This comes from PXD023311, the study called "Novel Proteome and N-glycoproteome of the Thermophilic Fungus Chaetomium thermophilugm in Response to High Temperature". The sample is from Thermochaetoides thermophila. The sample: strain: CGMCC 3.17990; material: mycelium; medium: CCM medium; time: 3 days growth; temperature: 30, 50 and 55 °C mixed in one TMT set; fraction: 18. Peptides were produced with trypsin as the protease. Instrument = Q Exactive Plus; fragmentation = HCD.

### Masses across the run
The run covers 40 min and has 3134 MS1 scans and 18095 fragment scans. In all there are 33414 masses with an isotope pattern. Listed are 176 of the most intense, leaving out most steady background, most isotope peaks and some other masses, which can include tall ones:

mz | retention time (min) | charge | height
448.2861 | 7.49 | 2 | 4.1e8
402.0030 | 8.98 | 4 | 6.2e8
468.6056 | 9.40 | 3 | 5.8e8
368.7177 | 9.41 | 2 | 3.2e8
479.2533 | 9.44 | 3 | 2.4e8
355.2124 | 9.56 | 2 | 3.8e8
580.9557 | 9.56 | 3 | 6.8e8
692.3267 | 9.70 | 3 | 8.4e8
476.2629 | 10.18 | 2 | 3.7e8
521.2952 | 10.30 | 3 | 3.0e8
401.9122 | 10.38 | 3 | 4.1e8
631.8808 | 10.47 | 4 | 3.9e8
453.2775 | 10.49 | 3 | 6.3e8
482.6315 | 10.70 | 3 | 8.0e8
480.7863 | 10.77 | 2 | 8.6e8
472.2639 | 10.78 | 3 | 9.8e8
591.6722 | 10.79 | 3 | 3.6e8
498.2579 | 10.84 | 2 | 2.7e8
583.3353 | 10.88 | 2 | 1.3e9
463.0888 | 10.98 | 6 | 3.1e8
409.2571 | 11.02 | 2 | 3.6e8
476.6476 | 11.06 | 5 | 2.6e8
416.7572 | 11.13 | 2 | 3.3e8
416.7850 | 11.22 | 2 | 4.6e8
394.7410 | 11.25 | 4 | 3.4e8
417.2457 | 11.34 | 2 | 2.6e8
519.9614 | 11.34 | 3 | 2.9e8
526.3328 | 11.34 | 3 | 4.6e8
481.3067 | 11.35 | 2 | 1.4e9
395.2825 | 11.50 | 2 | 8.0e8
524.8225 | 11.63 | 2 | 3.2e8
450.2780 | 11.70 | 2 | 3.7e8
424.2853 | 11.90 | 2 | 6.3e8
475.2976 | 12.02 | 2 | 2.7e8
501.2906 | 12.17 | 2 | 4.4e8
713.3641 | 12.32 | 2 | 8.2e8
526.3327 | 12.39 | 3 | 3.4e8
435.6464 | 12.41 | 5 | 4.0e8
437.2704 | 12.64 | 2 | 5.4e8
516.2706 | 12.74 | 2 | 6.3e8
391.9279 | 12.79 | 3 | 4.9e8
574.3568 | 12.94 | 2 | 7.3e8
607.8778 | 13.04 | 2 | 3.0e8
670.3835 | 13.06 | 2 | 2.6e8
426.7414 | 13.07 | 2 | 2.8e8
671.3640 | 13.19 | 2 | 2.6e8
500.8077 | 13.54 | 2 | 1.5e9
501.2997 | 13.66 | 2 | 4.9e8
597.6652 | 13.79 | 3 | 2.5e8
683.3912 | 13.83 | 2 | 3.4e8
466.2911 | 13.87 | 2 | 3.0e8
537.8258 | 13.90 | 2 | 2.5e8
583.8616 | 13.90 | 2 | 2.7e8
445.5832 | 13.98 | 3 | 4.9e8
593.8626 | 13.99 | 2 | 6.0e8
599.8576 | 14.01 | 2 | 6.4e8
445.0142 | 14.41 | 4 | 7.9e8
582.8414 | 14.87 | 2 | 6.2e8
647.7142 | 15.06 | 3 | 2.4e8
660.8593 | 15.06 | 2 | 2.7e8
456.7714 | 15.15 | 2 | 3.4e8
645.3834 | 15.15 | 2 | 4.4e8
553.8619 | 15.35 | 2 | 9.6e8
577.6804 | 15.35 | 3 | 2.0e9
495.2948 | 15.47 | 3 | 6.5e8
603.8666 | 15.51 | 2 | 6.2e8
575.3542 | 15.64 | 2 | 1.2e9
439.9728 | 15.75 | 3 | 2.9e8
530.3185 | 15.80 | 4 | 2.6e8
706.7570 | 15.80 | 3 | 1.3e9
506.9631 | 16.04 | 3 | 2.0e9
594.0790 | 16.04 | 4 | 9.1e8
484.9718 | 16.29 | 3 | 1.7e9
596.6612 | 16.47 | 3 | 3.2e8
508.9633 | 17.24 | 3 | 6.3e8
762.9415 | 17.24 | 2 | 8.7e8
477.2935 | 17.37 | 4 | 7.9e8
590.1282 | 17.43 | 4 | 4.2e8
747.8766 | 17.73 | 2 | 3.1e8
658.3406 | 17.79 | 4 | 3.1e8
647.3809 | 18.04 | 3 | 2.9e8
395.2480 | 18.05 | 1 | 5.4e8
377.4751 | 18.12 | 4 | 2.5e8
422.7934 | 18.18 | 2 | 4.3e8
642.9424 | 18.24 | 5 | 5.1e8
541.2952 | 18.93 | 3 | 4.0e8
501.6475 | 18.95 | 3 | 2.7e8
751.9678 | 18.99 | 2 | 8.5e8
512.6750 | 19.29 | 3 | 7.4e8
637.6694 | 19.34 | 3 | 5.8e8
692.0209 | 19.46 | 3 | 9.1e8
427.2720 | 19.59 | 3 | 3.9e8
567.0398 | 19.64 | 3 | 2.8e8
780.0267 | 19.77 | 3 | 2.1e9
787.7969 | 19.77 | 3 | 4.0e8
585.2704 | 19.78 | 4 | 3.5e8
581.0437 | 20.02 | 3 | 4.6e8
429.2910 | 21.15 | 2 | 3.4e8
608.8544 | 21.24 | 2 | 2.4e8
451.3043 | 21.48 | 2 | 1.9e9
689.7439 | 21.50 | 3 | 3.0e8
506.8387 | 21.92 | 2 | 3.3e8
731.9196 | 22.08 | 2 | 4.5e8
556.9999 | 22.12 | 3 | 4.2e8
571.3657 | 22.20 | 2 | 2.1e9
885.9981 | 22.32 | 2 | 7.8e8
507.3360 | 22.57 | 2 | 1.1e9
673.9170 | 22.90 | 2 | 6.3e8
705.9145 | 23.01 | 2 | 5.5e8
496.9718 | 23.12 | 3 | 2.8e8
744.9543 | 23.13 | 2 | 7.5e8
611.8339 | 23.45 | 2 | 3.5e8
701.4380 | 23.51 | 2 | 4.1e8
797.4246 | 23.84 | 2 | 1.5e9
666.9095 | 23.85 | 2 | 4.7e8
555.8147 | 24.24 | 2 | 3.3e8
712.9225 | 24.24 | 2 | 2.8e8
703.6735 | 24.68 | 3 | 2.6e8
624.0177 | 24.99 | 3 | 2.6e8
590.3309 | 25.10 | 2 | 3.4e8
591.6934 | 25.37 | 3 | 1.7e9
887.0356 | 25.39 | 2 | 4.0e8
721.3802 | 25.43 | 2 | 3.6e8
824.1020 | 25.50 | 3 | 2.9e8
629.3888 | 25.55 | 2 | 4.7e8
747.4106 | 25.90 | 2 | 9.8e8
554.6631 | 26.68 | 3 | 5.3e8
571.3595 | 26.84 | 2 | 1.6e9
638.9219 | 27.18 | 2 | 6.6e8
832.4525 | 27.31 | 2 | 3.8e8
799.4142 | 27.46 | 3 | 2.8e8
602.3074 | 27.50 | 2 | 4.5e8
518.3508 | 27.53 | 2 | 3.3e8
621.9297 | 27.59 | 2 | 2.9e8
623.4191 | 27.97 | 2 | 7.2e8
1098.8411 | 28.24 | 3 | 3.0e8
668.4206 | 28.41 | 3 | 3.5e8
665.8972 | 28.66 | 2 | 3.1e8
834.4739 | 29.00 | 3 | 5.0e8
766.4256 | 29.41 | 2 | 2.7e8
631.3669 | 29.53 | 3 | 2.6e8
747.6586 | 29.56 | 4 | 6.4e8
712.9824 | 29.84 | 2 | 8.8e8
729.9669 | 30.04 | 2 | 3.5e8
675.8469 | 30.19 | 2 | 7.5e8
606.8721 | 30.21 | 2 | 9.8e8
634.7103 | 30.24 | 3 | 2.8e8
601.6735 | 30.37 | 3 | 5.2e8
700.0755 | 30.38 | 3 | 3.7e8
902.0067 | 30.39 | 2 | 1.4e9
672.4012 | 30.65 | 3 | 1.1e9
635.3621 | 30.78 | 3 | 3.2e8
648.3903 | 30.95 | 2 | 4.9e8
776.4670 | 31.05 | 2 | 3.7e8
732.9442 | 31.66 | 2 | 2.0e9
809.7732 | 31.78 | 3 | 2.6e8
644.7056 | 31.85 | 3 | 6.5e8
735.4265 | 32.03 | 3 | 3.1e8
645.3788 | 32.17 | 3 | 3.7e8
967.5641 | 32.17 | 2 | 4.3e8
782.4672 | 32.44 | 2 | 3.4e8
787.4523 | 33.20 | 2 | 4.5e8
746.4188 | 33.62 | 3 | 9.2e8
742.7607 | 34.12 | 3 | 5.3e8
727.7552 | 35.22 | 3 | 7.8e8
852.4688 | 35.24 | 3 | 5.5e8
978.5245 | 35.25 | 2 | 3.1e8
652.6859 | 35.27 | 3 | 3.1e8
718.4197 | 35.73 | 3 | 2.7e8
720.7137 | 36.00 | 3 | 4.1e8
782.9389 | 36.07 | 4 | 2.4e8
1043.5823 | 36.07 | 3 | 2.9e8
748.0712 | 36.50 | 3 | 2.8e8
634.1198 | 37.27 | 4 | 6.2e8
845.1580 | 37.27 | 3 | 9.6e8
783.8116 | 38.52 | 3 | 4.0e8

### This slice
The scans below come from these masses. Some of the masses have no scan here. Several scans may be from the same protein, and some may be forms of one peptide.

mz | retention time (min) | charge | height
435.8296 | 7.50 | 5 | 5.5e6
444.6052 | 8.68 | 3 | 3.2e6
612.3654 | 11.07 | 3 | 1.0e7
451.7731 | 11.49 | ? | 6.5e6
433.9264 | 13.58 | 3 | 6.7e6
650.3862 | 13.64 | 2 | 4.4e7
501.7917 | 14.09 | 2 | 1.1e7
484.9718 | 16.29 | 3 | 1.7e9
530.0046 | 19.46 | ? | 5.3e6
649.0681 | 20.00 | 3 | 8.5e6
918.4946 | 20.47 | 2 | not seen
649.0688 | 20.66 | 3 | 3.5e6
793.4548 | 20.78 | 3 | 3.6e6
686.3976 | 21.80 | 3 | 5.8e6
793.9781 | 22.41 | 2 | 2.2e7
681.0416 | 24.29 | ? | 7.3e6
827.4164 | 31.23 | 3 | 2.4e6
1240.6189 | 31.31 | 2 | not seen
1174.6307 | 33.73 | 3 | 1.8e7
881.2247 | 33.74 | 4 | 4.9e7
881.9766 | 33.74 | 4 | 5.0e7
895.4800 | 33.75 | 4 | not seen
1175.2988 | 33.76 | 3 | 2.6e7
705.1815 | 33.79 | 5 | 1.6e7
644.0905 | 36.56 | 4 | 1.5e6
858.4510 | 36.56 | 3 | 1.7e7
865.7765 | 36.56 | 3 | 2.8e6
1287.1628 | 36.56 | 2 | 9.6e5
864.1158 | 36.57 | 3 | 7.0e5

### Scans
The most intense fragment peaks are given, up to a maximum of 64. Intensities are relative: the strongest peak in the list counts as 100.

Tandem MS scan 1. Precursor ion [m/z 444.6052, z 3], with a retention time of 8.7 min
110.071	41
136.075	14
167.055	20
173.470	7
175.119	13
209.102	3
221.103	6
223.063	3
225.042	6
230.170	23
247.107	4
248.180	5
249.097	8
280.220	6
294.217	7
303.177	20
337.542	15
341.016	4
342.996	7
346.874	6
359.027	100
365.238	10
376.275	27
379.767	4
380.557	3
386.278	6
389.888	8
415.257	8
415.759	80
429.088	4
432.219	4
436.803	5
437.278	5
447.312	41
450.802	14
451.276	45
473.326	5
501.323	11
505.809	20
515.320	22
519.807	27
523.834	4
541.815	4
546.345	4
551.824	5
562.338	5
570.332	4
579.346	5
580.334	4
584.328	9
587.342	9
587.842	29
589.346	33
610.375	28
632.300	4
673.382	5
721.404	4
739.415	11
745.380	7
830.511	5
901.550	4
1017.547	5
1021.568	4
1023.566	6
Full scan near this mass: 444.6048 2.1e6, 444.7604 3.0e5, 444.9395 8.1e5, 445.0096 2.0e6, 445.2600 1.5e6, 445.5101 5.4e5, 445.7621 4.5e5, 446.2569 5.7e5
Putative IDs:
1. (+229.16)-K(+229.16)LAEEQR (0.90)
Peak identities: 175.119 y1, 230.170 cleaved tag, 294.217 b1++, 303.177 y2, 386.278 b3++, 432.219 y3, 450.802 b4++, 515.320 b5++, 579.346 b6++, 632.300 y5, 745.380 y6
Looks chimeric with: (+229.16)-K(+229.16)QDAHEYAK(+229.16)/4 at m/z 445.01, with 376.275 y1, 447.312 y2, 610.375 y3, 739.415 y4, 830.511 b3, 901.550 b4

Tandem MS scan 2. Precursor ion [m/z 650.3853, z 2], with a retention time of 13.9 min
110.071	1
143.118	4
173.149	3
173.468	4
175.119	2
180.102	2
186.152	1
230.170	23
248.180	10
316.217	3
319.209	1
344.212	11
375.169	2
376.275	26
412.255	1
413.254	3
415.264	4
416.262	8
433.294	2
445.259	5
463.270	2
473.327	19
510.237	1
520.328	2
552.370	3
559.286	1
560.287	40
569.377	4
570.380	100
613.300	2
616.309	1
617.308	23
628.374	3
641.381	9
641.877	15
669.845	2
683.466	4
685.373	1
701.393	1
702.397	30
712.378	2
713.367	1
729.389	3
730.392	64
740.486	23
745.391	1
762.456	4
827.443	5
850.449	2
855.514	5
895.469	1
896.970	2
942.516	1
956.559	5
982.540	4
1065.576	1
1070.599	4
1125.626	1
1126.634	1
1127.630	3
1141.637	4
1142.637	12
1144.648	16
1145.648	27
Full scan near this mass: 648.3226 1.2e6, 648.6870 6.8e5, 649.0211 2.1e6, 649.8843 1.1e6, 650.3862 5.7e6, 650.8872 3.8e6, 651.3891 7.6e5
Putative IDs:
1. (+229.16)-NTDGLPPK(+229.16) (0.99)
Peak identities: 230.170 cleaved tag, 316.217 a1, 344.212 b1, 376.275 y1, 445.259 b2, 473.327 y2, 552.370 y3-H2O, 560.287 b3, 570.380 y3, 617.308 b4, 641.381 precursor-H2O++, 641.877 precursor-NH3++, 683.466 y4, 702.397 a5, 712.378 b5-H2O, 713.367 b5-NH3, 730.392 b5, 740.486 y5, 827.443 b6, 855.514 y6, 956.559 y7

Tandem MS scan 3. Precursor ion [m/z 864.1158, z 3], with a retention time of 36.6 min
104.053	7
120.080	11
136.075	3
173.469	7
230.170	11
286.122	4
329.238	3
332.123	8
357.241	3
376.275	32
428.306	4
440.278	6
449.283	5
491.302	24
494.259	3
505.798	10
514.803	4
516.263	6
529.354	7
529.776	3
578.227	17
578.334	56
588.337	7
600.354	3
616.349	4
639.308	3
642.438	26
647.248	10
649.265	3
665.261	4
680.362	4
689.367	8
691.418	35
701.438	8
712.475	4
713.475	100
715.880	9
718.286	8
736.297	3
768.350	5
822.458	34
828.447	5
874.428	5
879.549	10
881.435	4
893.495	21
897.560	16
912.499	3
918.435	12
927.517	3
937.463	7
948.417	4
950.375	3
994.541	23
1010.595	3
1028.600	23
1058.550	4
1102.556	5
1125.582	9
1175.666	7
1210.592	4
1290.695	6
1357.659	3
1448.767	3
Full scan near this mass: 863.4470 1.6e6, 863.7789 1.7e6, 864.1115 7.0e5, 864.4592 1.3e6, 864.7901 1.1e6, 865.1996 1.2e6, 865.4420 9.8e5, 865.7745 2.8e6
Putative IDs:
1. (+229.16)-VVTIAPSMFDSAM(+15.99)TAMLSDK(+229.16) isolated at M+1 (0.99)
Peak identities: 104.053 imm(M), 120.080 imm(F), 230.170 cleaved tag, 329.238 b1, 376.275 y1, 428.306 b2, 491.302 y2, 529.354 b3, 578.227 int PSMFD, 578.334 y3, 642.438 b4, 665.261 int PSMFDS, 691.418 y4, 713.475 b5, 822.458 y5, 879.549 b7-H2O, 893.495 y6, 897.560 b7, 994.541 y7, 1010.595 b8-H2O, 1028.600 b8, 1175.666 b9, 1290.695 b10, 1448.767 b12

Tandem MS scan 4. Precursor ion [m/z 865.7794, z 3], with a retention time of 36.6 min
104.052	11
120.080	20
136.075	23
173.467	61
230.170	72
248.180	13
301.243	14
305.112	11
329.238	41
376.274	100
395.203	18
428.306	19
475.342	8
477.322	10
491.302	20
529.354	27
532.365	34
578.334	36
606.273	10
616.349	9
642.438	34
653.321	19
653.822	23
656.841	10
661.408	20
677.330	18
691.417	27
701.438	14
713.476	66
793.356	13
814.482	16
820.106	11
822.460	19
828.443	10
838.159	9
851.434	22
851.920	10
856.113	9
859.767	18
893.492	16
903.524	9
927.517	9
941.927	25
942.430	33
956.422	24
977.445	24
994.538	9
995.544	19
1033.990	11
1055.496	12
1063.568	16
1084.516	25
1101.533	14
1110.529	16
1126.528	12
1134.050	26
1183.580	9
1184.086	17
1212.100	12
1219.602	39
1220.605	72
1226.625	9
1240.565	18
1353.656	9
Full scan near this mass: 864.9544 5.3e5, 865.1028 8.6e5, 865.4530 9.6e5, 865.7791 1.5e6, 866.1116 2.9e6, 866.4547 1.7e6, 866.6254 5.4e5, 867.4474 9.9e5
Putative IDs:
1. (+229.16)-VVTIAPSMFDSAMTAMLSDK(+229.16) plus a sodium ion in place of a proton (+21.982 Da), site not determined (0.90)
Peak identities: 104.052 imm(M), 120.080 imm(F), 230.170 cleaved tag, 301.243 a1, 329.238 b1, 376.274 y1, 428.306 b2, 491.302 y2, 529.354 b3, 578.334 y3, 642.438 b4, 691.417 y4, 713.476 b5, 822.460 y5, 859.767 precursor-H2O+++, 893.492 y6, 941.927 y15++, 942.430 y15++ isotope, 977.445 y16++, 994.538 y7, 1033.990 y17++, 1084.516 y18++, 1134.050 y19++

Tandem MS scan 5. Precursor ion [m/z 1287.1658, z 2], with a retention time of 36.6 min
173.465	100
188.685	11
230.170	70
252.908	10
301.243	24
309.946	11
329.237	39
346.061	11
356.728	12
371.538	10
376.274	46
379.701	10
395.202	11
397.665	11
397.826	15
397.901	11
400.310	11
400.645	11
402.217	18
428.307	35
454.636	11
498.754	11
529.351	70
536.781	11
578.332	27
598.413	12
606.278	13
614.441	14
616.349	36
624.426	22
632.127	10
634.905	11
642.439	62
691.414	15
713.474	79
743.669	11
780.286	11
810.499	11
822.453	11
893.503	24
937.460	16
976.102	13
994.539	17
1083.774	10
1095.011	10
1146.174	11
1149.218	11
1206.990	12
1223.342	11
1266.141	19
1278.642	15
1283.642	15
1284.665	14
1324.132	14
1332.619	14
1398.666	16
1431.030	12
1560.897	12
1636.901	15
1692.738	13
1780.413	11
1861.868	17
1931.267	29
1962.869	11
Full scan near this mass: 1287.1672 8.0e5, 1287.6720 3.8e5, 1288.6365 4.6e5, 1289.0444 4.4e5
Against scan 4, this peptide measures about 22.00 Da lighter. Shared peaks include scan 4's b4, b5, y1, y3, y4, y5, y6 and y7.
Putative IDs:
1. (+229.16)-VVTIAPSMFDSAMTAMLSDK(+229.16) (0.90)
Peak identities: 230.170 cleaved tag, 301.243 a1, 329.237 b1, 376.274 y1, 400.310 a2, 428.307 b2, 529.351 b3, 578.332 y3, 614.441 a4, 624.426 b4-H2O, 642.439 b4, 691.414 y4, 713.474 b5, 822.453 y5, 893.503 y6, 994.539 y7, 1278.642 precursor-NH3++, 1283.642 y10, 1398.666 y11

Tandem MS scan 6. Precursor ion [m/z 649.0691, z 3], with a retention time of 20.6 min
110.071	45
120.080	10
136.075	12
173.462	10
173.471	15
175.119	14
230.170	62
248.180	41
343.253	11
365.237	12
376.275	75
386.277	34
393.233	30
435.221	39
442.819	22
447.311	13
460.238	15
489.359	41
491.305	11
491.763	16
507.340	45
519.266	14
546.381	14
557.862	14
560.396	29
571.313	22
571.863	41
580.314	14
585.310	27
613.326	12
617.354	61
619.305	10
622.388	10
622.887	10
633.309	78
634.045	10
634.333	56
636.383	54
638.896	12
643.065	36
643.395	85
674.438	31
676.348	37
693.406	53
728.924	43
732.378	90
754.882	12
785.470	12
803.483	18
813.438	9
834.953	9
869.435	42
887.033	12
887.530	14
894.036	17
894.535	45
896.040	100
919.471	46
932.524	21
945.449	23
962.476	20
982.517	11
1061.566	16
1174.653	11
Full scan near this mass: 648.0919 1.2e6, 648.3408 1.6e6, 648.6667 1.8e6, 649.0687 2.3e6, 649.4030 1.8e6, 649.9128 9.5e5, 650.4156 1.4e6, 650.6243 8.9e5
Putative IDs:
1. (+229.16)-K(+229.16)LALEQ(+0.98)ENALK(+229.16) (0.99)
Peak identities: 230.170 cleaved tag, 376.275 y1, 386.277 b3++, 442.819 b4++, 489.359 y2, 507.340 b5++, 560.396 y3, 571.863 b6++, 636.383 b7++, 643.065 precursor-H2O+++, 643.395 precursor-NH3+++, 674.438 y4, 693.406 b8++, 728.924 b9++, 785.470 b10++, 803.483 y5, 932.524 y6, 1061.566 y7, 1174.653 y8

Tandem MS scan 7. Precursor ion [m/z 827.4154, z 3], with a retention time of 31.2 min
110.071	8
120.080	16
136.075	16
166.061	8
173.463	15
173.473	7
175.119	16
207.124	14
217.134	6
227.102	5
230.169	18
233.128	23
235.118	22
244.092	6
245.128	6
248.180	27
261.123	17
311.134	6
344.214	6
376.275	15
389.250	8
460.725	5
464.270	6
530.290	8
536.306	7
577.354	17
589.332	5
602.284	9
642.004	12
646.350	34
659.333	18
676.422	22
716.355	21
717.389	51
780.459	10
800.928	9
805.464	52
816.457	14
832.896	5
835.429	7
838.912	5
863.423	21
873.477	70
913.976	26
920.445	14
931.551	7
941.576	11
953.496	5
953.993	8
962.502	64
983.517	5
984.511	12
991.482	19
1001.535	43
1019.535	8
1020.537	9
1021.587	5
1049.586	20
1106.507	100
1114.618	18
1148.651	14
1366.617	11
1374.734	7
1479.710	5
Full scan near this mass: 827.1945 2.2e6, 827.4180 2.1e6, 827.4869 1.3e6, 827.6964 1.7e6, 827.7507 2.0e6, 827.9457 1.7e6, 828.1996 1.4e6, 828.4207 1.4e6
Putative IDs:
1. (+229.16)-NWEGFGADPYLQGVAGAETIR (0.99)
Peak identities: 120.080 imm(F), 136.075 imm(Y), 175.119 y1, 230.169 cleaved tag, 233.128 int PY-CO, 244.092 int GAD, 261.123 int PY, 344.214 b1, 389.250 y3, 530.290 b2, 589.332 y5, 646.350 y6, 659.333 b3, 716.355 b4, 717.389 y7, 816.457 y8, 835.429 a5, 863.423 b5, 873.477 y9, 920.445 b6, 983.517 y10-H2O, 984.511 y10-NH3, 991.482 b7, 1001.535 y10, 1106.507 b8, 1114.618 y11, 1366.617 b10, 1374.734 y13, 1479.710 b11

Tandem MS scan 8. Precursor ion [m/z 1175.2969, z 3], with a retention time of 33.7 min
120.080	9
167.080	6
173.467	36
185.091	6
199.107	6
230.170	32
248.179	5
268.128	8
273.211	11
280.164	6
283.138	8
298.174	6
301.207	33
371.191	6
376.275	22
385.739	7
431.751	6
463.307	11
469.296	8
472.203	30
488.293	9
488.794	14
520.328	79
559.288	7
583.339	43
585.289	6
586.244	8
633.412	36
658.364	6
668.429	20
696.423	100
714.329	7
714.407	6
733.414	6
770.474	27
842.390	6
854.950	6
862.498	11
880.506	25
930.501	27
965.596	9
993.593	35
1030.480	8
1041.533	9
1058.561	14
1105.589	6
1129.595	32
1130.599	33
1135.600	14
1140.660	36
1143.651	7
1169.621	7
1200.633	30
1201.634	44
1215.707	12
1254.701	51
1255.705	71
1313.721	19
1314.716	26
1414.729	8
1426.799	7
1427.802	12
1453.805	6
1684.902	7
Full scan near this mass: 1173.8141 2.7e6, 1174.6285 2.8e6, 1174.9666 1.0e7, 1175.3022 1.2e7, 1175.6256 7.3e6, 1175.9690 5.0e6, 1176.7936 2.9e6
Putative IDs:
1. (+229.16)-APANLPSIFNPTSADIEQLLAAQC(+57.02)HIGSK(+229.16) isolated at M+2 (0.90)
2. (+229.16)-APANLPSIFNPTSADIEQ(+0.98)LLAAQC(+57.02)HIGSK(+229.16) isolated at M+1 (0.05)
Deamidation and a 13C precursor both add about 1 Da.
Peak identities, assuming the first: 120.080 imm(F), 167.080 int PS-H2O, 185.091 int PS, 199.107 int PT, 230.170 cleaved tag, 273.211 a1, 280.164 int LPS-H2O, 283.138 int PAN, 298.174 int LPS, 301.207 b1, 371.191 int IEQ, 376.275 y1, 385.739 y5++, 463.307 y2, 469.296 b3, 472.203 int PTSAD, 520.328 y3, 559.288 int PSIFN, 583.339 b4, 585.289 int PTSADI, 633.412 y4, 668.429 a5, 696.423 b5, 770.474 y5, 862.498 b7-H2O, 880.506 b7, 930.501 y6, 965.596 a8, 993.593 b8, 1041.533 y7-NH3, 1058.561 y7, 1129.595 y8, 1130.599 y8 isotope, 1140.660 b9, 1200.633 y9, 1201.634 y9 isotope, 1254.701 b10, 1255.705 b10 isotope, 1313.721 y10, 1314.716 y10 isotope, 1426.799 y11, 1427.802 y11 isotope

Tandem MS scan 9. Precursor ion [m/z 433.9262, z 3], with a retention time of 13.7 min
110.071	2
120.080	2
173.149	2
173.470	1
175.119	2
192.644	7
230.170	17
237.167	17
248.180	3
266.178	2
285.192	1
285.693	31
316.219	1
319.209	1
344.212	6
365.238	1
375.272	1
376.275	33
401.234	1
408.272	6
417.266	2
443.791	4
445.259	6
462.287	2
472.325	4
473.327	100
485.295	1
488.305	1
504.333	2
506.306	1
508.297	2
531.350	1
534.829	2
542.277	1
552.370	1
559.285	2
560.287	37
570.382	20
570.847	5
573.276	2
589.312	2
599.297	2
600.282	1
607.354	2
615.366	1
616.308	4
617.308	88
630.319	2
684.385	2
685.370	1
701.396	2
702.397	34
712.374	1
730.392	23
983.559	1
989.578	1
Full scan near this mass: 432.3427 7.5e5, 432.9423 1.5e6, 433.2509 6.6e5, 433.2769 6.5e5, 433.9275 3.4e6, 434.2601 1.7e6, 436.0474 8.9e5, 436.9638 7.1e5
Same neutral mass as scan 2, in a different charge state and at about the same time. Recurring here: scan 2's b1, b2, b3, b4, b5, y1, y2 and y3.
Putative IDs:
1. (+229.16)-NTDGLPPK(+229.16) (0.99)
Peak identities: 230.170 cleaved tag, 237.167 y2++, 285.693 y3++, 316.219 a1, 344.212 b1, 376.275 y1, 417.266 a2, 445.259 b2, 473.327 y2, 542.277 b3-H2O, 552.370 y3-H2O, 560.287 b3, 570.382 y3, 589.312 a4, 599.297 b4-H2O, 600.282 b4-NH3, 617.308 b4, 702.397 a5, 712.374 b5-H2O, 730.392 b5

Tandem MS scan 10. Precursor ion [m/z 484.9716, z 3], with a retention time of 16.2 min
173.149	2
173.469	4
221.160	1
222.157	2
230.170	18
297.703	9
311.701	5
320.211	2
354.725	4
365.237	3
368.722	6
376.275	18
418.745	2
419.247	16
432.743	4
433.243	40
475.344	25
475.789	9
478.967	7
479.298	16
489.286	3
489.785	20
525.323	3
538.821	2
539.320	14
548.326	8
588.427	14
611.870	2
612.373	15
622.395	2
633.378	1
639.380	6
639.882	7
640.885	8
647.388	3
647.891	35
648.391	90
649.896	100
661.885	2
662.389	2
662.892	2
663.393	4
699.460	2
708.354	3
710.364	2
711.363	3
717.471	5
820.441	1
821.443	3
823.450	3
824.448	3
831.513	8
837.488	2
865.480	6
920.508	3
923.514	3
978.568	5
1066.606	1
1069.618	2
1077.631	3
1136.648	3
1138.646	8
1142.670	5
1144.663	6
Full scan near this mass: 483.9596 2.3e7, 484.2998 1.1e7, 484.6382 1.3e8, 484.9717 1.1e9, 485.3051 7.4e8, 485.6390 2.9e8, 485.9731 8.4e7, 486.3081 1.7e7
Putative IDs: no peptide assigned

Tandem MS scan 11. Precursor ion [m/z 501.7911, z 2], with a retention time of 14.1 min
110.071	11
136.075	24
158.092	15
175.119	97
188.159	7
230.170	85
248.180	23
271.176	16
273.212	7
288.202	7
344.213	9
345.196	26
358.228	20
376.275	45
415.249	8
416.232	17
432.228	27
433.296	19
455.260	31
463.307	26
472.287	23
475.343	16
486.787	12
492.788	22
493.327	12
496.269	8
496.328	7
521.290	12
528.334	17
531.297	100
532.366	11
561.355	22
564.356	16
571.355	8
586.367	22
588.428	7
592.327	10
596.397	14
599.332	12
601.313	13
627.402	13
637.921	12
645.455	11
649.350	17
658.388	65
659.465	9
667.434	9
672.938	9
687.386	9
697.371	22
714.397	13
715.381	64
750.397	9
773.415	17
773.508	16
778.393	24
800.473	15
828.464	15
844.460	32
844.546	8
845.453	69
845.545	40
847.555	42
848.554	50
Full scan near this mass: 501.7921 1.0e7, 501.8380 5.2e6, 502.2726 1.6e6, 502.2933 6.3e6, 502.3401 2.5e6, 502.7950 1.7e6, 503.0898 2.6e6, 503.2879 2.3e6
Putative IDs:
1. (+229.16)-DSVPSLR (0.60)
Peak identities: 158.092 y1-NH3, 175.119 y1, 230.170 cleaved tag, 271.176 y2-NH3, 288.202 y2, 345.196 b1, 432.228 b2, 455.260 y4-NH3, 472.287 y4, 492.788 precursor-H2O++, 531.297 b3, 571.355 y5, 658.388 y6, 687.386 a5, 697.371 b5-H2O, 715.381 b5, 800.473 a6, 828.464 b6

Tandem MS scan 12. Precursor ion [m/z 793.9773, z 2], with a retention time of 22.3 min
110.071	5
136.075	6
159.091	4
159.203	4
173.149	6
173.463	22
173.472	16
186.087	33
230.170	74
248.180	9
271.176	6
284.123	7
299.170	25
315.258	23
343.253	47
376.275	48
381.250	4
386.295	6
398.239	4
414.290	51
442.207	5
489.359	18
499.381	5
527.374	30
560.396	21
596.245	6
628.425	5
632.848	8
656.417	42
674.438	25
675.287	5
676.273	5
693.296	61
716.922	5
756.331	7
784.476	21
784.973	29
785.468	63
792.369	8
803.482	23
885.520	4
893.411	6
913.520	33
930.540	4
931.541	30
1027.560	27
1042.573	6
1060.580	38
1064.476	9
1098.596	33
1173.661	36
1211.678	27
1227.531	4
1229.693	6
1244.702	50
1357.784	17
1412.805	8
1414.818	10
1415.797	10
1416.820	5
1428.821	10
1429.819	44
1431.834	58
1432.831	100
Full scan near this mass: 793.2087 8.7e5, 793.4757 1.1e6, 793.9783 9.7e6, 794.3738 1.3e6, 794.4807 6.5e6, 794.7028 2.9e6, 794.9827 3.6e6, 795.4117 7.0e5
Relative to scan 6, this peptide measures about 358.25 Da lighter. The peaks in common include scan 6's y1, y2, y3, y4 and y5.
Putative IDs:
1. (+229.16)-LALEQENALK(+229.16) (0.99)
Peak identities: 186.087 int NA, 230.170 cleaved tag, 299.170 int NAL, 315.258 a1, 343.253 b1, 376.275 y1, 386.295 a2, 414.290 b2, 489.359 y2, 499.381 a3, 527.374 b3, 560.396 y3, 628.425 a4, 656.417 b4, 674.438 y4, 784.476 b5, 784.973 precursor-H2O++, 785.468 precursor-NH3++, 803.482 y5, 885.520 a6, 913.520 b6, 931.541 y6, 1027.560 b7, 1042.573 y7-H2O, 1060.580 y7, 1098.596 b8, 1173.661 y8, 1211.678 b9, 1244.702 y9

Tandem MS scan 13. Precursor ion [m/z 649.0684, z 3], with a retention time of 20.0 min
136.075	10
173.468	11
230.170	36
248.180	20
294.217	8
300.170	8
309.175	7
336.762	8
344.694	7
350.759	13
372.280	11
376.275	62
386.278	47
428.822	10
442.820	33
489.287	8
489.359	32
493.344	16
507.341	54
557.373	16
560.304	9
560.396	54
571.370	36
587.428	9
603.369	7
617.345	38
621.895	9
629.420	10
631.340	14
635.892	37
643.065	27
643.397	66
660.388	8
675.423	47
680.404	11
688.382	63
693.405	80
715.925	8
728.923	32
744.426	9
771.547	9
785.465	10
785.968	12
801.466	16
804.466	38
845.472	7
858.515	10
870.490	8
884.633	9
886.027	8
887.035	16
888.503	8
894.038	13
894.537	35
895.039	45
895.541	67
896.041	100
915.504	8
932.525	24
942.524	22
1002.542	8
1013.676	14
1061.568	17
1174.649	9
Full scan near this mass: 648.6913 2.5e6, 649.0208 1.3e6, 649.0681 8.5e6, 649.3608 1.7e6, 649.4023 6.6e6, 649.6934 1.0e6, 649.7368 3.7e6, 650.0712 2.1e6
Same precursor as scan 6. A modification may sit on another residue here, which would move the fragments between the two sites. The peaks in common include scan 6's b9++, b10++, y1, y2, y3, y6, y7 and y8.
Putative IDs:
1. (+229.16)-K(+229.16)LALEQEN(+0.98)ALK(+229.16) (0.99)
Peak identities: 230.170 cleaved tag, 294.217 b1++, 350.759 b2++, 376.275 y1, 386.278 b3++, 442.820 b4++, 489.359 y2, 507.341 b5++, 560.396 y3, 571.370 b6++, 587.428 b1, 635.892 b7++, 643.065 precursor-H2O+++, 643.397 precursor-NH3+++, 675.423 y4, 693.405 b8++, 728.923 b9++, 771.547 b3, 785.465 b10++, 785.968 b10++ isotope, 804.466 y5, 884.633 b4, 915.504 y6-NH3, 932.525 y6, 1013.676 b5, 1061.568 y7, 1174.649 y8

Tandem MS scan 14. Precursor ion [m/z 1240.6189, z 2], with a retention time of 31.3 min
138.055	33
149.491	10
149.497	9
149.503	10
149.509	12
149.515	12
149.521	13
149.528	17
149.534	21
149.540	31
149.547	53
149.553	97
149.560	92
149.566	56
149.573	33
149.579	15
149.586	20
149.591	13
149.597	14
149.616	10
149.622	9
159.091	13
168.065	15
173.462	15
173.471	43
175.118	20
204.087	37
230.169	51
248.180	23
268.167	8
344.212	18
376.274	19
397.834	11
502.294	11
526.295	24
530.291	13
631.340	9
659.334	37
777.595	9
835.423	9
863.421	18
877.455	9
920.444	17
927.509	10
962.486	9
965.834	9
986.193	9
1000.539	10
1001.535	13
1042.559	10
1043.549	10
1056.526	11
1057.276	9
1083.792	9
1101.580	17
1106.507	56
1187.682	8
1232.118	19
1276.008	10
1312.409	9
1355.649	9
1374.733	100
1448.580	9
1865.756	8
The same neutral mass as scan 7, at another charge and at about the same time. Recurring here: that scan's b2, b3, b5, b6, b8, y1, y10 and y13.
Putative IDs:
1. (+229.16)-NWEGFGADPYLQGVAGAETIR (0.90)
Peak identities: 159.091 imm(W), 175.118 y1, 230.169 cleaved tag, 344.212 b1, 502.294 a2, 530.291 b2, 631.340 a3, 659.334 b3, 835.423 a5, 863.421 b5, 920.444 b6, 1001.535 y10, 1106.507 b8, 1232.118 precursor-NH3++, 1374.733 y13

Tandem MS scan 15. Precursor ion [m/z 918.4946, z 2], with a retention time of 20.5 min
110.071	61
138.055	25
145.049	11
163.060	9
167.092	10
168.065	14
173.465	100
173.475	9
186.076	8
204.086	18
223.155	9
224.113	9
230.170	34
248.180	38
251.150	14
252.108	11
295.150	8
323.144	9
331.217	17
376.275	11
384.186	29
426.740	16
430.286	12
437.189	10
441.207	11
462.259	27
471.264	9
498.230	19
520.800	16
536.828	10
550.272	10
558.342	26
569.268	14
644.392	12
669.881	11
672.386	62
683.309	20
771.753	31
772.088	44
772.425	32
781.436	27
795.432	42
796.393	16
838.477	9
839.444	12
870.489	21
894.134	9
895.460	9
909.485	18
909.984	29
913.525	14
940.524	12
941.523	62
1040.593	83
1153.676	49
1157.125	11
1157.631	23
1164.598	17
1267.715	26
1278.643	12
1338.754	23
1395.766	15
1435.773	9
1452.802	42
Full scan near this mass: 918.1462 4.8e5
Putative IDs: no reliable match

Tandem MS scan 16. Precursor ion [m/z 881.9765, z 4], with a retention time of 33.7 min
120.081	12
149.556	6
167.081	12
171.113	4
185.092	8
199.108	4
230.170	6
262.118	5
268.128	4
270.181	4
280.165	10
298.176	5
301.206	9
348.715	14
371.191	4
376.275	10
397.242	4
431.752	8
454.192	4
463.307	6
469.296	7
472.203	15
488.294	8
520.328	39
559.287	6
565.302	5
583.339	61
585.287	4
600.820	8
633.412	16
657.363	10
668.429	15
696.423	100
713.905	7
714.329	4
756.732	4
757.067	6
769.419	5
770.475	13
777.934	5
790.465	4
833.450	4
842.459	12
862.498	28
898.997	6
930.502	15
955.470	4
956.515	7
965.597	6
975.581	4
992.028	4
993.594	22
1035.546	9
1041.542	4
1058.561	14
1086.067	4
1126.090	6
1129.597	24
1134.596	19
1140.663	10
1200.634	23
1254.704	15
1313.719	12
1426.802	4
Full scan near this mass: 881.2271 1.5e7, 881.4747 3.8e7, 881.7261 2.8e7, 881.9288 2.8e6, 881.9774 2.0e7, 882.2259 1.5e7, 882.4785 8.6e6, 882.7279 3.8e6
Putative IDs:
1. (+229.16)-APANLPSIFNPTSADIEQLLAAQC(+57.02)HIGSK(+229.16) isolated at M+3 (0.99)
Peak identities: 120.081 imm(F), 167.081 int PS-H2O, 171.113 int IG, 185.092 int PS, 199.108 int PT, 230.170 cleaved tag, 262.118 int FN, 280.165 int LPS-H2O, 298.176 int LPS, 301.206 b1, 371.191 int IEQ, 376.275 y1, 463.307 y2, 469.296 b3, 472.203 int PTSAD, 520.328 y3, 559.287 int PSIFN, 565.302 y8++, 583.339 b4, 585.287 int PTSADI, 600.820 y9++, 633.412 y4, 657.363 y10++, 668.429 a5, 696.423 b5, 713.905 y11++, 756.732 y19+++, 757.067 y19+++ isotope, 769.419 y12-NH3++, 770.475 y5, 777.934 y12++, 833.450 y13-H2O++, 842.459 y13++, 862.498 b7-H2O, 898.997 y14++, 930.502 y6, 956.515 y15++, 965.597 a8, 975.581 b8-H2O, 992.028 y16++, 993.594 b8, 1035.546 y17++, 1041.542 y7-NH3, 1058.561 y7, 1086.067 y18++, 1126.090 y19-NH3++, 1129.597 y8, 1134.596 y19++, 1140.663 b9, 1200.634 y9, 1254.704 b10, 1313.719 y10, 1426.802 y11

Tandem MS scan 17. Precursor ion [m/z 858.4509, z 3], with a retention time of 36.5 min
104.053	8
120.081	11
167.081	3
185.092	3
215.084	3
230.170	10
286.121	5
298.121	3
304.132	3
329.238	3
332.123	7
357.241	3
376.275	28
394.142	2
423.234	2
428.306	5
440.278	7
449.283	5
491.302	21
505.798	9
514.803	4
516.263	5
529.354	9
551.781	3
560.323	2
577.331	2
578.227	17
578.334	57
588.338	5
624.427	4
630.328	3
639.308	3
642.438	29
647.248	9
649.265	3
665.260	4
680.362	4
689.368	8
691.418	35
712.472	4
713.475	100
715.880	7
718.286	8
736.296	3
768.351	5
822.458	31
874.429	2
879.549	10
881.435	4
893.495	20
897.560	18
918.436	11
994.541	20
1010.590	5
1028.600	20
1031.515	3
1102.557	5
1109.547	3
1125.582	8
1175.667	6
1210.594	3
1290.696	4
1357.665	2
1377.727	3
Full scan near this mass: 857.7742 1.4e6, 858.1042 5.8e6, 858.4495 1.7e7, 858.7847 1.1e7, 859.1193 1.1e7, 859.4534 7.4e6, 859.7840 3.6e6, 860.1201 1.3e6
The same neutral mass as scan 5, in a different charge state and at about the same time. The peaks in common include scan 5's b4, b5, y1, y3, y4, y5, y6 and y7.
Putative IDs:
1. (+229.16)-VVTIAPSMFDSAMTAMLSDK(+229.16) (0.99)
Peak identities: 104.053 imm(M), 120.081 imm(F), 167.081 int PS-H2O, 185.092 int PS, 230.170 cleaved tag, 286.121 int AMT-H2O, 304.132 int AMT, 329.238 b1, 376.275 y1, 394.142 int MFD, 428.306 b2, 491.302 y2, 529.354 b3, 560.323 y3-H2O, 578.227 int PSMFD, 578.334 y3, 624.427 b4-H2O, 642.438 b4, 665.260 int PSMFDS, 691.418 y4, 713.475 b5, 822.458 y5, 879.549 b7-H2O, 893.495 y6, 897.560 b7, 994.541 y7, 1010.590 b8-H2O, 1028.600 b8, 1125.582 y8, 1175.667 b9, 1290.696 b10, 1377.727 b11

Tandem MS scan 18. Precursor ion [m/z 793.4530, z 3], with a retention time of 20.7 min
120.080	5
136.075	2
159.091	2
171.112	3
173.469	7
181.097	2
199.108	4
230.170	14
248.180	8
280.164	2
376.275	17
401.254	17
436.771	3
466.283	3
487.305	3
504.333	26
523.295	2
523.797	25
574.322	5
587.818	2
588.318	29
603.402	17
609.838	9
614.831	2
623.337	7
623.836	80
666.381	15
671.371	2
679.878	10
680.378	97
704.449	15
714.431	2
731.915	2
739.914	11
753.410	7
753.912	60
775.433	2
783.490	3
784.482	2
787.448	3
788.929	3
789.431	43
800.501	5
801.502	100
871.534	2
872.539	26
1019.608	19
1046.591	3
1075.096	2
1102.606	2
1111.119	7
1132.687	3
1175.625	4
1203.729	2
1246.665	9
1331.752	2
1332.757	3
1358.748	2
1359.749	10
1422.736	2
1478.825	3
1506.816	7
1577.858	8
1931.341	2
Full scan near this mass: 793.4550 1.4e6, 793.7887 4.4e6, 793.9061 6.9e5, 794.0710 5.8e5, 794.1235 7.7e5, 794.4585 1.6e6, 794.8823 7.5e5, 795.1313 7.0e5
Putative IDs:
1. (+229.16)-TK(+229.16)NEDEALFAPTVQK(+229.16) (0.99)
Peak identities: 120.080 imm(F), 171.112 int PT-CO, 181.097 int PT-H2O, 199.108 int PT, 230.170 cleaved tag, 376.275 y1, 401.254 y5++, 436.771 y6++, 466.283 b4++, 487.305 y2-NH3, 504.333 y2, 523.797 b5++, 588.318 b6++, 603.402 y3, 614.831 b7-H2O++, 623.836 b7++, 671.371 b8-H2O++, 680.378 b8++, 704.449 y4, 753.912 b9++, 783.490 y5-H2O, 784.482 y5-NH3, 787.448 precursor-H2O+++, 788.929 y12++, 789.431 b10++, 801.502 y5, 872.539 y6, 1019.608 y7, 1046.591 b5, 1132.687 y8, 1175.625 b6, 1203.729 y9, 1246.665 b7, 1331.752 a8, 1359.749 b8, 1478.825 a9, 1506.816 b9, 1577.858 b10

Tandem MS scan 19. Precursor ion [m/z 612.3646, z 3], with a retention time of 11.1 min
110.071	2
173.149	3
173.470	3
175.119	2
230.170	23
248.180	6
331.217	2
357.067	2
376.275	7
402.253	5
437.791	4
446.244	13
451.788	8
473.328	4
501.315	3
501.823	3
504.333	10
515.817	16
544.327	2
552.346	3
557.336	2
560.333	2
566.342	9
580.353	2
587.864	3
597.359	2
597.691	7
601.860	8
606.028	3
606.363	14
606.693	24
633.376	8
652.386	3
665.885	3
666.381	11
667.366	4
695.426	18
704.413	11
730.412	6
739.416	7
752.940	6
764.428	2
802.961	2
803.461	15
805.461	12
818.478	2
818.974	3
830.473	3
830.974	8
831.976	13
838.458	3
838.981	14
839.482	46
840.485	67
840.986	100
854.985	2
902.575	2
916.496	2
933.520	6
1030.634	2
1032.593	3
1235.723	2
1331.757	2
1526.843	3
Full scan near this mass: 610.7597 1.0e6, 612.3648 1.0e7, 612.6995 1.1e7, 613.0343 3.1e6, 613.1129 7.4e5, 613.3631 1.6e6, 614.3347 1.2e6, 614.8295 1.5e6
Putative IDs:
1. (+229.16)-TDK(+229.16)VQTAEQK(+229.16) (0.99)
Peak identities: 230.170 cleaved tag, 331.217 b1, 376.275 y1, 402.253 b3++, 446.244 b2, 451.788 b4++, 504.333 y2, 515.817 b5++, 557.336 b6-H2O++, 566.342 b6++, 601.860 b7++, 606.363 precursor-H2O+++, 606.693 precursor-NH3+++, 633.376 y3, 666.381 b8++, 695.426 y8++, 704.413 y4, 730.412 b9++, 752.940 y9++, 805.461 y5, 902.575 b4, 916.496 y6-NH3, 933.520 y6, 1030.634 b5, 1032.593 y7, 1331.757 b8

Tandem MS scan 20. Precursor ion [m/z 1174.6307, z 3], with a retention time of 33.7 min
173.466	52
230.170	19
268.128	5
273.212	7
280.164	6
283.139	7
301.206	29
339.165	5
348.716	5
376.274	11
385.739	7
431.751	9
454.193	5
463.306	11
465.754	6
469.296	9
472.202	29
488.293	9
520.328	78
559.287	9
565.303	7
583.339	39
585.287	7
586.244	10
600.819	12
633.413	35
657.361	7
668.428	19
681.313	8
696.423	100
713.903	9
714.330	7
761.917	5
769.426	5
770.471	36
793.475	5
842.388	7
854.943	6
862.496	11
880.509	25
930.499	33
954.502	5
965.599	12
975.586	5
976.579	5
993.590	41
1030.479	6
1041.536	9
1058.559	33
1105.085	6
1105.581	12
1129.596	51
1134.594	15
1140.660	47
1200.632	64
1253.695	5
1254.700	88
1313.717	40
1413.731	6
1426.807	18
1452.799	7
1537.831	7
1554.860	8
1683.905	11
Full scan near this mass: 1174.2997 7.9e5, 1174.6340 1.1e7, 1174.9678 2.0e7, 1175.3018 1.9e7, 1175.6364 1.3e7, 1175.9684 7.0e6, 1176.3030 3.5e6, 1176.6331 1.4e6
Putative IDs:
1. (+229.16)-APANLPSIFNPTSADIEQLLAAQC(+57.02)HIGSK(+229.16) (0.99)
Peak identities: 230.170 cleaved tag, 273.212 a1, 283.139 int PAN, 301.206 b1, 376.274 y1, 385.739 y5++, 463.306 y2, 465.754 y6++, 469.296 b3, 472.202 int PTSAD, 520.328 y3, 559.287 int PSIFN, 565.303 y8++, 583.339 b4, 585.287 int PTSADI, 600.819 y9++, 633.413 y4, 657.361 y10++, 668.428 a5, 696.423 b5, 713.903 y11++, 769.426 y12-NH3++, 770.471 y5, 793.475 b6, 862.496 b7-H2O, 880.509 b7, 930.499 y6, 965.599 a8, 975.586 b8-H2O, 993.590 b8, 1041.536 y7-NH3, 1058.559 y7, 1129.596 y8, 1134.594 y19++, 1140.660 b9, 1200.632 y9, 1254.700 b10, 1313.717 y10, 1413.731 y24++, 1426.807 y11, 1452.799 b12, 1537.831 y12-NH3, 1554.860 y12, 1683.905 y13

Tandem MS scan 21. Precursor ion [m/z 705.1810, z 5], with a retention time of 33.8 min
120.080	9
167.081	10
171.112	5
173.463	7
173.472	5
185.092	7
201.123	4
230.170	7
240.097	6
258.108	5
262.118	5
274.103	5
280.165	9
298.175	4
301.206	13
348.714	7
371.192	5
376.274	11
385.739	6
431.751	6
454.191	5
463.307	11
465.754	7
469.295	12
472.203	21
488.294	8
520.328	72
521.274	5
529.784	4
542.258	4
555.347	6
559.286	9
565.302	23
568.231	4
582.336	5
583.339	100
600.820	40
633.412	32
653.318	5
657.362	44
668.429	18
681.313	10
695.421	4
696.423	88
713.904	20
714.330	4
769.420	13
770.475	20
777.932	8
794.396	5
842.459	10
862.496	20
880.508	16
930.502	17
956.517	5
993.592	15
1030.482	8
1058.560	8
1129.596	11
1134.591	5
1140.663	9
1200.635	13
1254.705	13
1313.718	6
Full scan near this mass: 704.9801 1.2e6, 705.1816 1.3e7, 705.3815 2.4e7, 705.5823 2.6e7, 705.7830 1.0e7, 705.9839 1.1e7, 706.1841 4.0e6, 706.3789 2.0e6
The same neutral mass as scan 20, in a different charge state and at about the same time. Recurring here: that scan's y8, y8++, y9, y9++, y10, y10++, y11++ and y19++.
Putative IDs:
1. (+229.16)-APANLPSIFNPTSADIEQLLAAQC(+57.02)HIGSK(+229.16) (0.99)
Peak identities: 120.080 imm(F), 167.081 int PS-H2O, 171.112 int IG, 185.092 int PS, 201.123 int SI, 230.170 cleaved tag, 240.097 int EQ-H2O, 258.108 int EQ, 262.118 int FN, 274.103 int SAD, 280.165 int LPS-H2O, 298.175 int LPS, 301.206 b1, 371.192 int IEQ, 376.274 y1, 385.739 y5++, 463.307 y2, 465.754 y6++, 469.295 b3, 472.203 int PTSAD, 520.328 y3, 521.274 y7-NH3++, 529.784 y7++, 555.347 a4, 559.286 int PSIFN, 565.302 y8++, 583.339 b4, 600.820 y9++, 633.412 y4, 657.362 y10++, 668.429 a5, 696.423 b5, 713.904 y11++, 769.420 y12-NH3++, 770.475 y5, 777.932 y12++, 842.459 y13++, 862.496 b7-H2O, 880.508 b7, 930.502 y6, 956.517 y15++, 993.592 b8, 1058.560 y7, 1129.596 y8, 1134.591 y19++, 1140.663 b9, 1200.635 y9, 1254.705 b10, 1313.718 y10

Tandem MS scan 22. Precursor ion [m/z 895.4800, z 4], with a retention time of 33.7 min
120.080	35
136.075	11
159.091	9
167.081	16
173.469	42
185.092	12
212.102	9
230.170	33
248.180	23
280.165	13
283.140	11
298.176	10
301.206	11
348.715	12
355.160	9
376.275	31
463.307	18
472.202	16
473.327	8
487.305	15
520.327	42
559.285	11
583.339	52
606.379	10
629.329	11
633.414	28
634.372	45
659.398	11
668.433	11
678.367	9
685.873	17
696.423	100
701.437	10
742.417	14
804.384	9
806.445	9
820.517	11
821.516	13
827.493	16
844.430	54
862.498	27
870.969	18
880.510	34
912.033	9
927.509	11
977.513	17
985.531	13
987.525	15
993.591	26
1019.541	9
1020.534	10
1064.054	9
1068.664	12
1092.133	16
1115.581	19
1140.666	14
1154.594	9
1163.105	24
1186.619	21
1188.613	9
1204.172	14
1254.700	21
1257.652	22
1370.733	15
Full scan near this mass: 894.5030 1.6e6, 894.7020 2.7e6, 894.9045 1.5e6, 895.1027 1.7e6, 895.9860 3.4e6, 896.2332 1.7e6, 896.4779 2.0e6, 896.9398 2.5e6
Against scan 20, the neutral mass is about 57.02 Da heavier. Recurring here: that scan's b7, b8, b9, b10, y1, y2, y3 and y4. Moved by the same mass: that scan's y5 to 827.493, y6 to 987.525, y7 to 1115.581, y8 to 1186.619, y9 to 1257.652.
Putative IDs:
1. (+229.16)-APANLPSIFNPTSADIEQLLAAQC(+57.02)H(+57.02)IGSK(+229.16) (0.90)
Peak identities: 120.080 imm(F), 167.081 int PS-H2O, 185.092 int PS, 212.102 int NP, 230.170 cleaved tag, 280.165 int LPS-H2O, 283.140 int PAN, 298.176 int LPS, 301.206 b1, 376.275 y1, 463.307 y2, 472.202 int PTSAD, 520.327 y3, 559.285 int PSIFN, 583.339 b4, 629.329 y9++, 633.414 y4, 668.433 a5, 685.873 y10++, 696.423 b5, 742.417 y11++, 806.445 y12++, 827.493 y5, 862.498 b7-H2O, 870.969 y13++, 880.510 b7, 927.509 y14++, 987.525 y6, 993.591 b8, 1020.534 y16++, 1064.054 y17++, 1115.581 y7, 1140.666 b9, 1154.594 y19-NH3++, 1163.105 y19++, 1186.619 y8, 1254.700 b10, 1257.652 y9, 1370.733 y10

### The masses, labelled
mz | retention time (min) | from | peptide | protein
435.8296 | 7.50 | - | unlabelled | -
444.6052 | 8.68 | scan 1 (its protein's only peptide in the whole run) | (+229.16)-K(+229.16)LAEEQR | Pre-mRNA-splicing factor 18 (G0S5D0) (rests on one peptide)
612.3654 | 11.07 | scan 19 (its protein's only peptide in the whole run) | (+229.16)-TDK(+229.16)VQTAEQK(+229.16) | UPF0045 protein ECM15-like protein (G0S5M4) (rests on one peptide)
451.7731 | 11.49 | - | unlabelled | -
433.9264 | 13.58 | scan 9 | (+229.16)-NTDGLPPK(+229.16) | Hyaluronan/mRNA-binding protein domain-containing protein (G0S428)
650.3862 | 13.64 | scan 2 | (+229.16)-NTDGLPPK(+229.16) | Hyaluronan/mRNA-binding protein domain-containing protein (G0S428)
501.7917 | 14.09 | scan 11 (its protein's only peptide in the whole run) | (+229.16)-DSVPSLR (uncertain) | Putative specific RNA polymerase II transcription factor (G0SA66), if the peptide is right (rests on one peptide)
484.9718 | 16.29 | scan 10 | unlabelled | -
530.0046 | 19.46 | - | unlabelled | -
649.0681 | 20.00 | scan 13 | (+229.16)-K(+229.16)LALEQEN(+0.98)ALK(+229.16) | Hyaluronan/mRNA-binding protein domain-containing protein (G0S428)
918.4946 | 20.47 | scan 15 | unlabelled | -
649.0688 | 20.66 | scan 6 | (+229.16)-K(+229.16)LALEQ(+0.98)ENALK(+229.16) | Hyaluronan/mRNA-binding protein domain-containing protein (G0S428)
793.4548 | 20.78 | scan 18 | (+229.16)-TK(+229.16)NEDEALFAPTVQK(+229.16) | Hyaluronan/mRNA-binding protein domain-containing protein (G0S428)
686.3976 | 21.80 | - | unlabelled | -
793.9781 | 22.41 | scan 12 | (+229.16)-LALEQENALK(+229.16) | Hyaluronan/mRNA-binding protein domain-containing protein (G0S428)
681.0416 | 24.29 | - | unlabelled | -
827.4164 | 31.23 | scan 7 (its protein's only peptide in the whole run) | (+229.16)-NWEGFGADPYLQGVAGAETIR | beta-glucosidase (G0S0L4) (rests on one peptide)
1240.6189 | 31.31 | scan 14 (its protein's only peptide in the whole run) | (+229.16)-NWEGFGADPYLQGVAGAETIR | beta-glucosidase (G0S0L4) (rests on one peptide)
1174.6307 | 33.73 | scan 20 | (+229.16)-APANLPSIFNPTSADIEQLLAAQC(+57.02)HIGSK(+229.16) | RPS0
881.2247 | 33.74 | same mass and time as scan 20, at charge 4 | (+229.16)-APANLPSIFNPTSADIEQLLAAQC(+57.02)HIGSK(+229.16) | RPS0
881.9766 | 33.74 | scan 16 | (+229.16)-APANLPSIFNPTSADIEQLLAAQC(+57.02)HIGSK(+229.16) isolated at M+3 | RPS0
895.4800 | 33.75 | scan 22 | (+229.16)-APANLPSIFNPTSADIEQLLAAQC(+57.02)H(+57.02)IGSK(+229.16) | RPS0
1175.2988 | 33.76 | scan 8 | (+229.16)-APANLPSIFNPTSADIEQLLAAQC(+57.02)HIGSK(+229.16) isolated at M+2 | RPS0
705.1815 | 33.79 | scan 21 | (+229.16)-APANLPSIFNPTSADIEQLLAAQC(+57.02)HIGSK(+229.16) | RPS0
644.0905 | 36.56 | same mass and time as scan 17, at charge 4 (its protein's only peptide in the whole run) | (+229.16)-VVTIAPSMFDSAMTAMLSDK(+229.16) | Ketoreductase domain-containing protein (G0SHZ1) (rests on one peptide)
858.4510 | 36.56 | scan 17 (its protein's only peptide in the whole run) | (+229.16)-VVTIAPSMFDSAMTAMLSDK(+229.16) | Ketoreductase domain-containing protein (G0SHZ1) (rests on one peptide)
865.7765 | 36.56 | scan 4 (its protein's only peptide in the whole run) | (+229.16)-VVTIAPSMFDSAMTAMLSDK(+229.16) with a sodium ion in place of a proton (+21.982 Da); the site is not settled | Ketoreductase domain-containing protein (G0SHZ1) (rests on one peptide)
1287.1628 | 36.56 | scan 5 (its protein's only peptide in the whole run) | (+229.16)-VVTIAPSMFDSAMTAMLSDK(+229.16) | Ketoreductase domain-containing protein (G0SHZ1) (rests on one peptide)
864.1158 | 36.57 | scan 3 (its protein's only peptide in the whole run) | (+229.16)-VVTIAPSMFDSAM(+15.99)TAMLSDK(+229.16) isolated at M+1 | Ketoreductase domain-containing protein (G0SHZ1) (rests on one peptide)

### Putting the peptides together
- Scans 2, 6, 9, 12, 13 and 18: 4 peptides of Hyaluronan/mRNA-binding protein domain-containing protein (CTHT_0022330, G0S428, Chaetomium thermophilum). These scans cover residues 38-45, 183-193 and 212-226 of its 302 residues.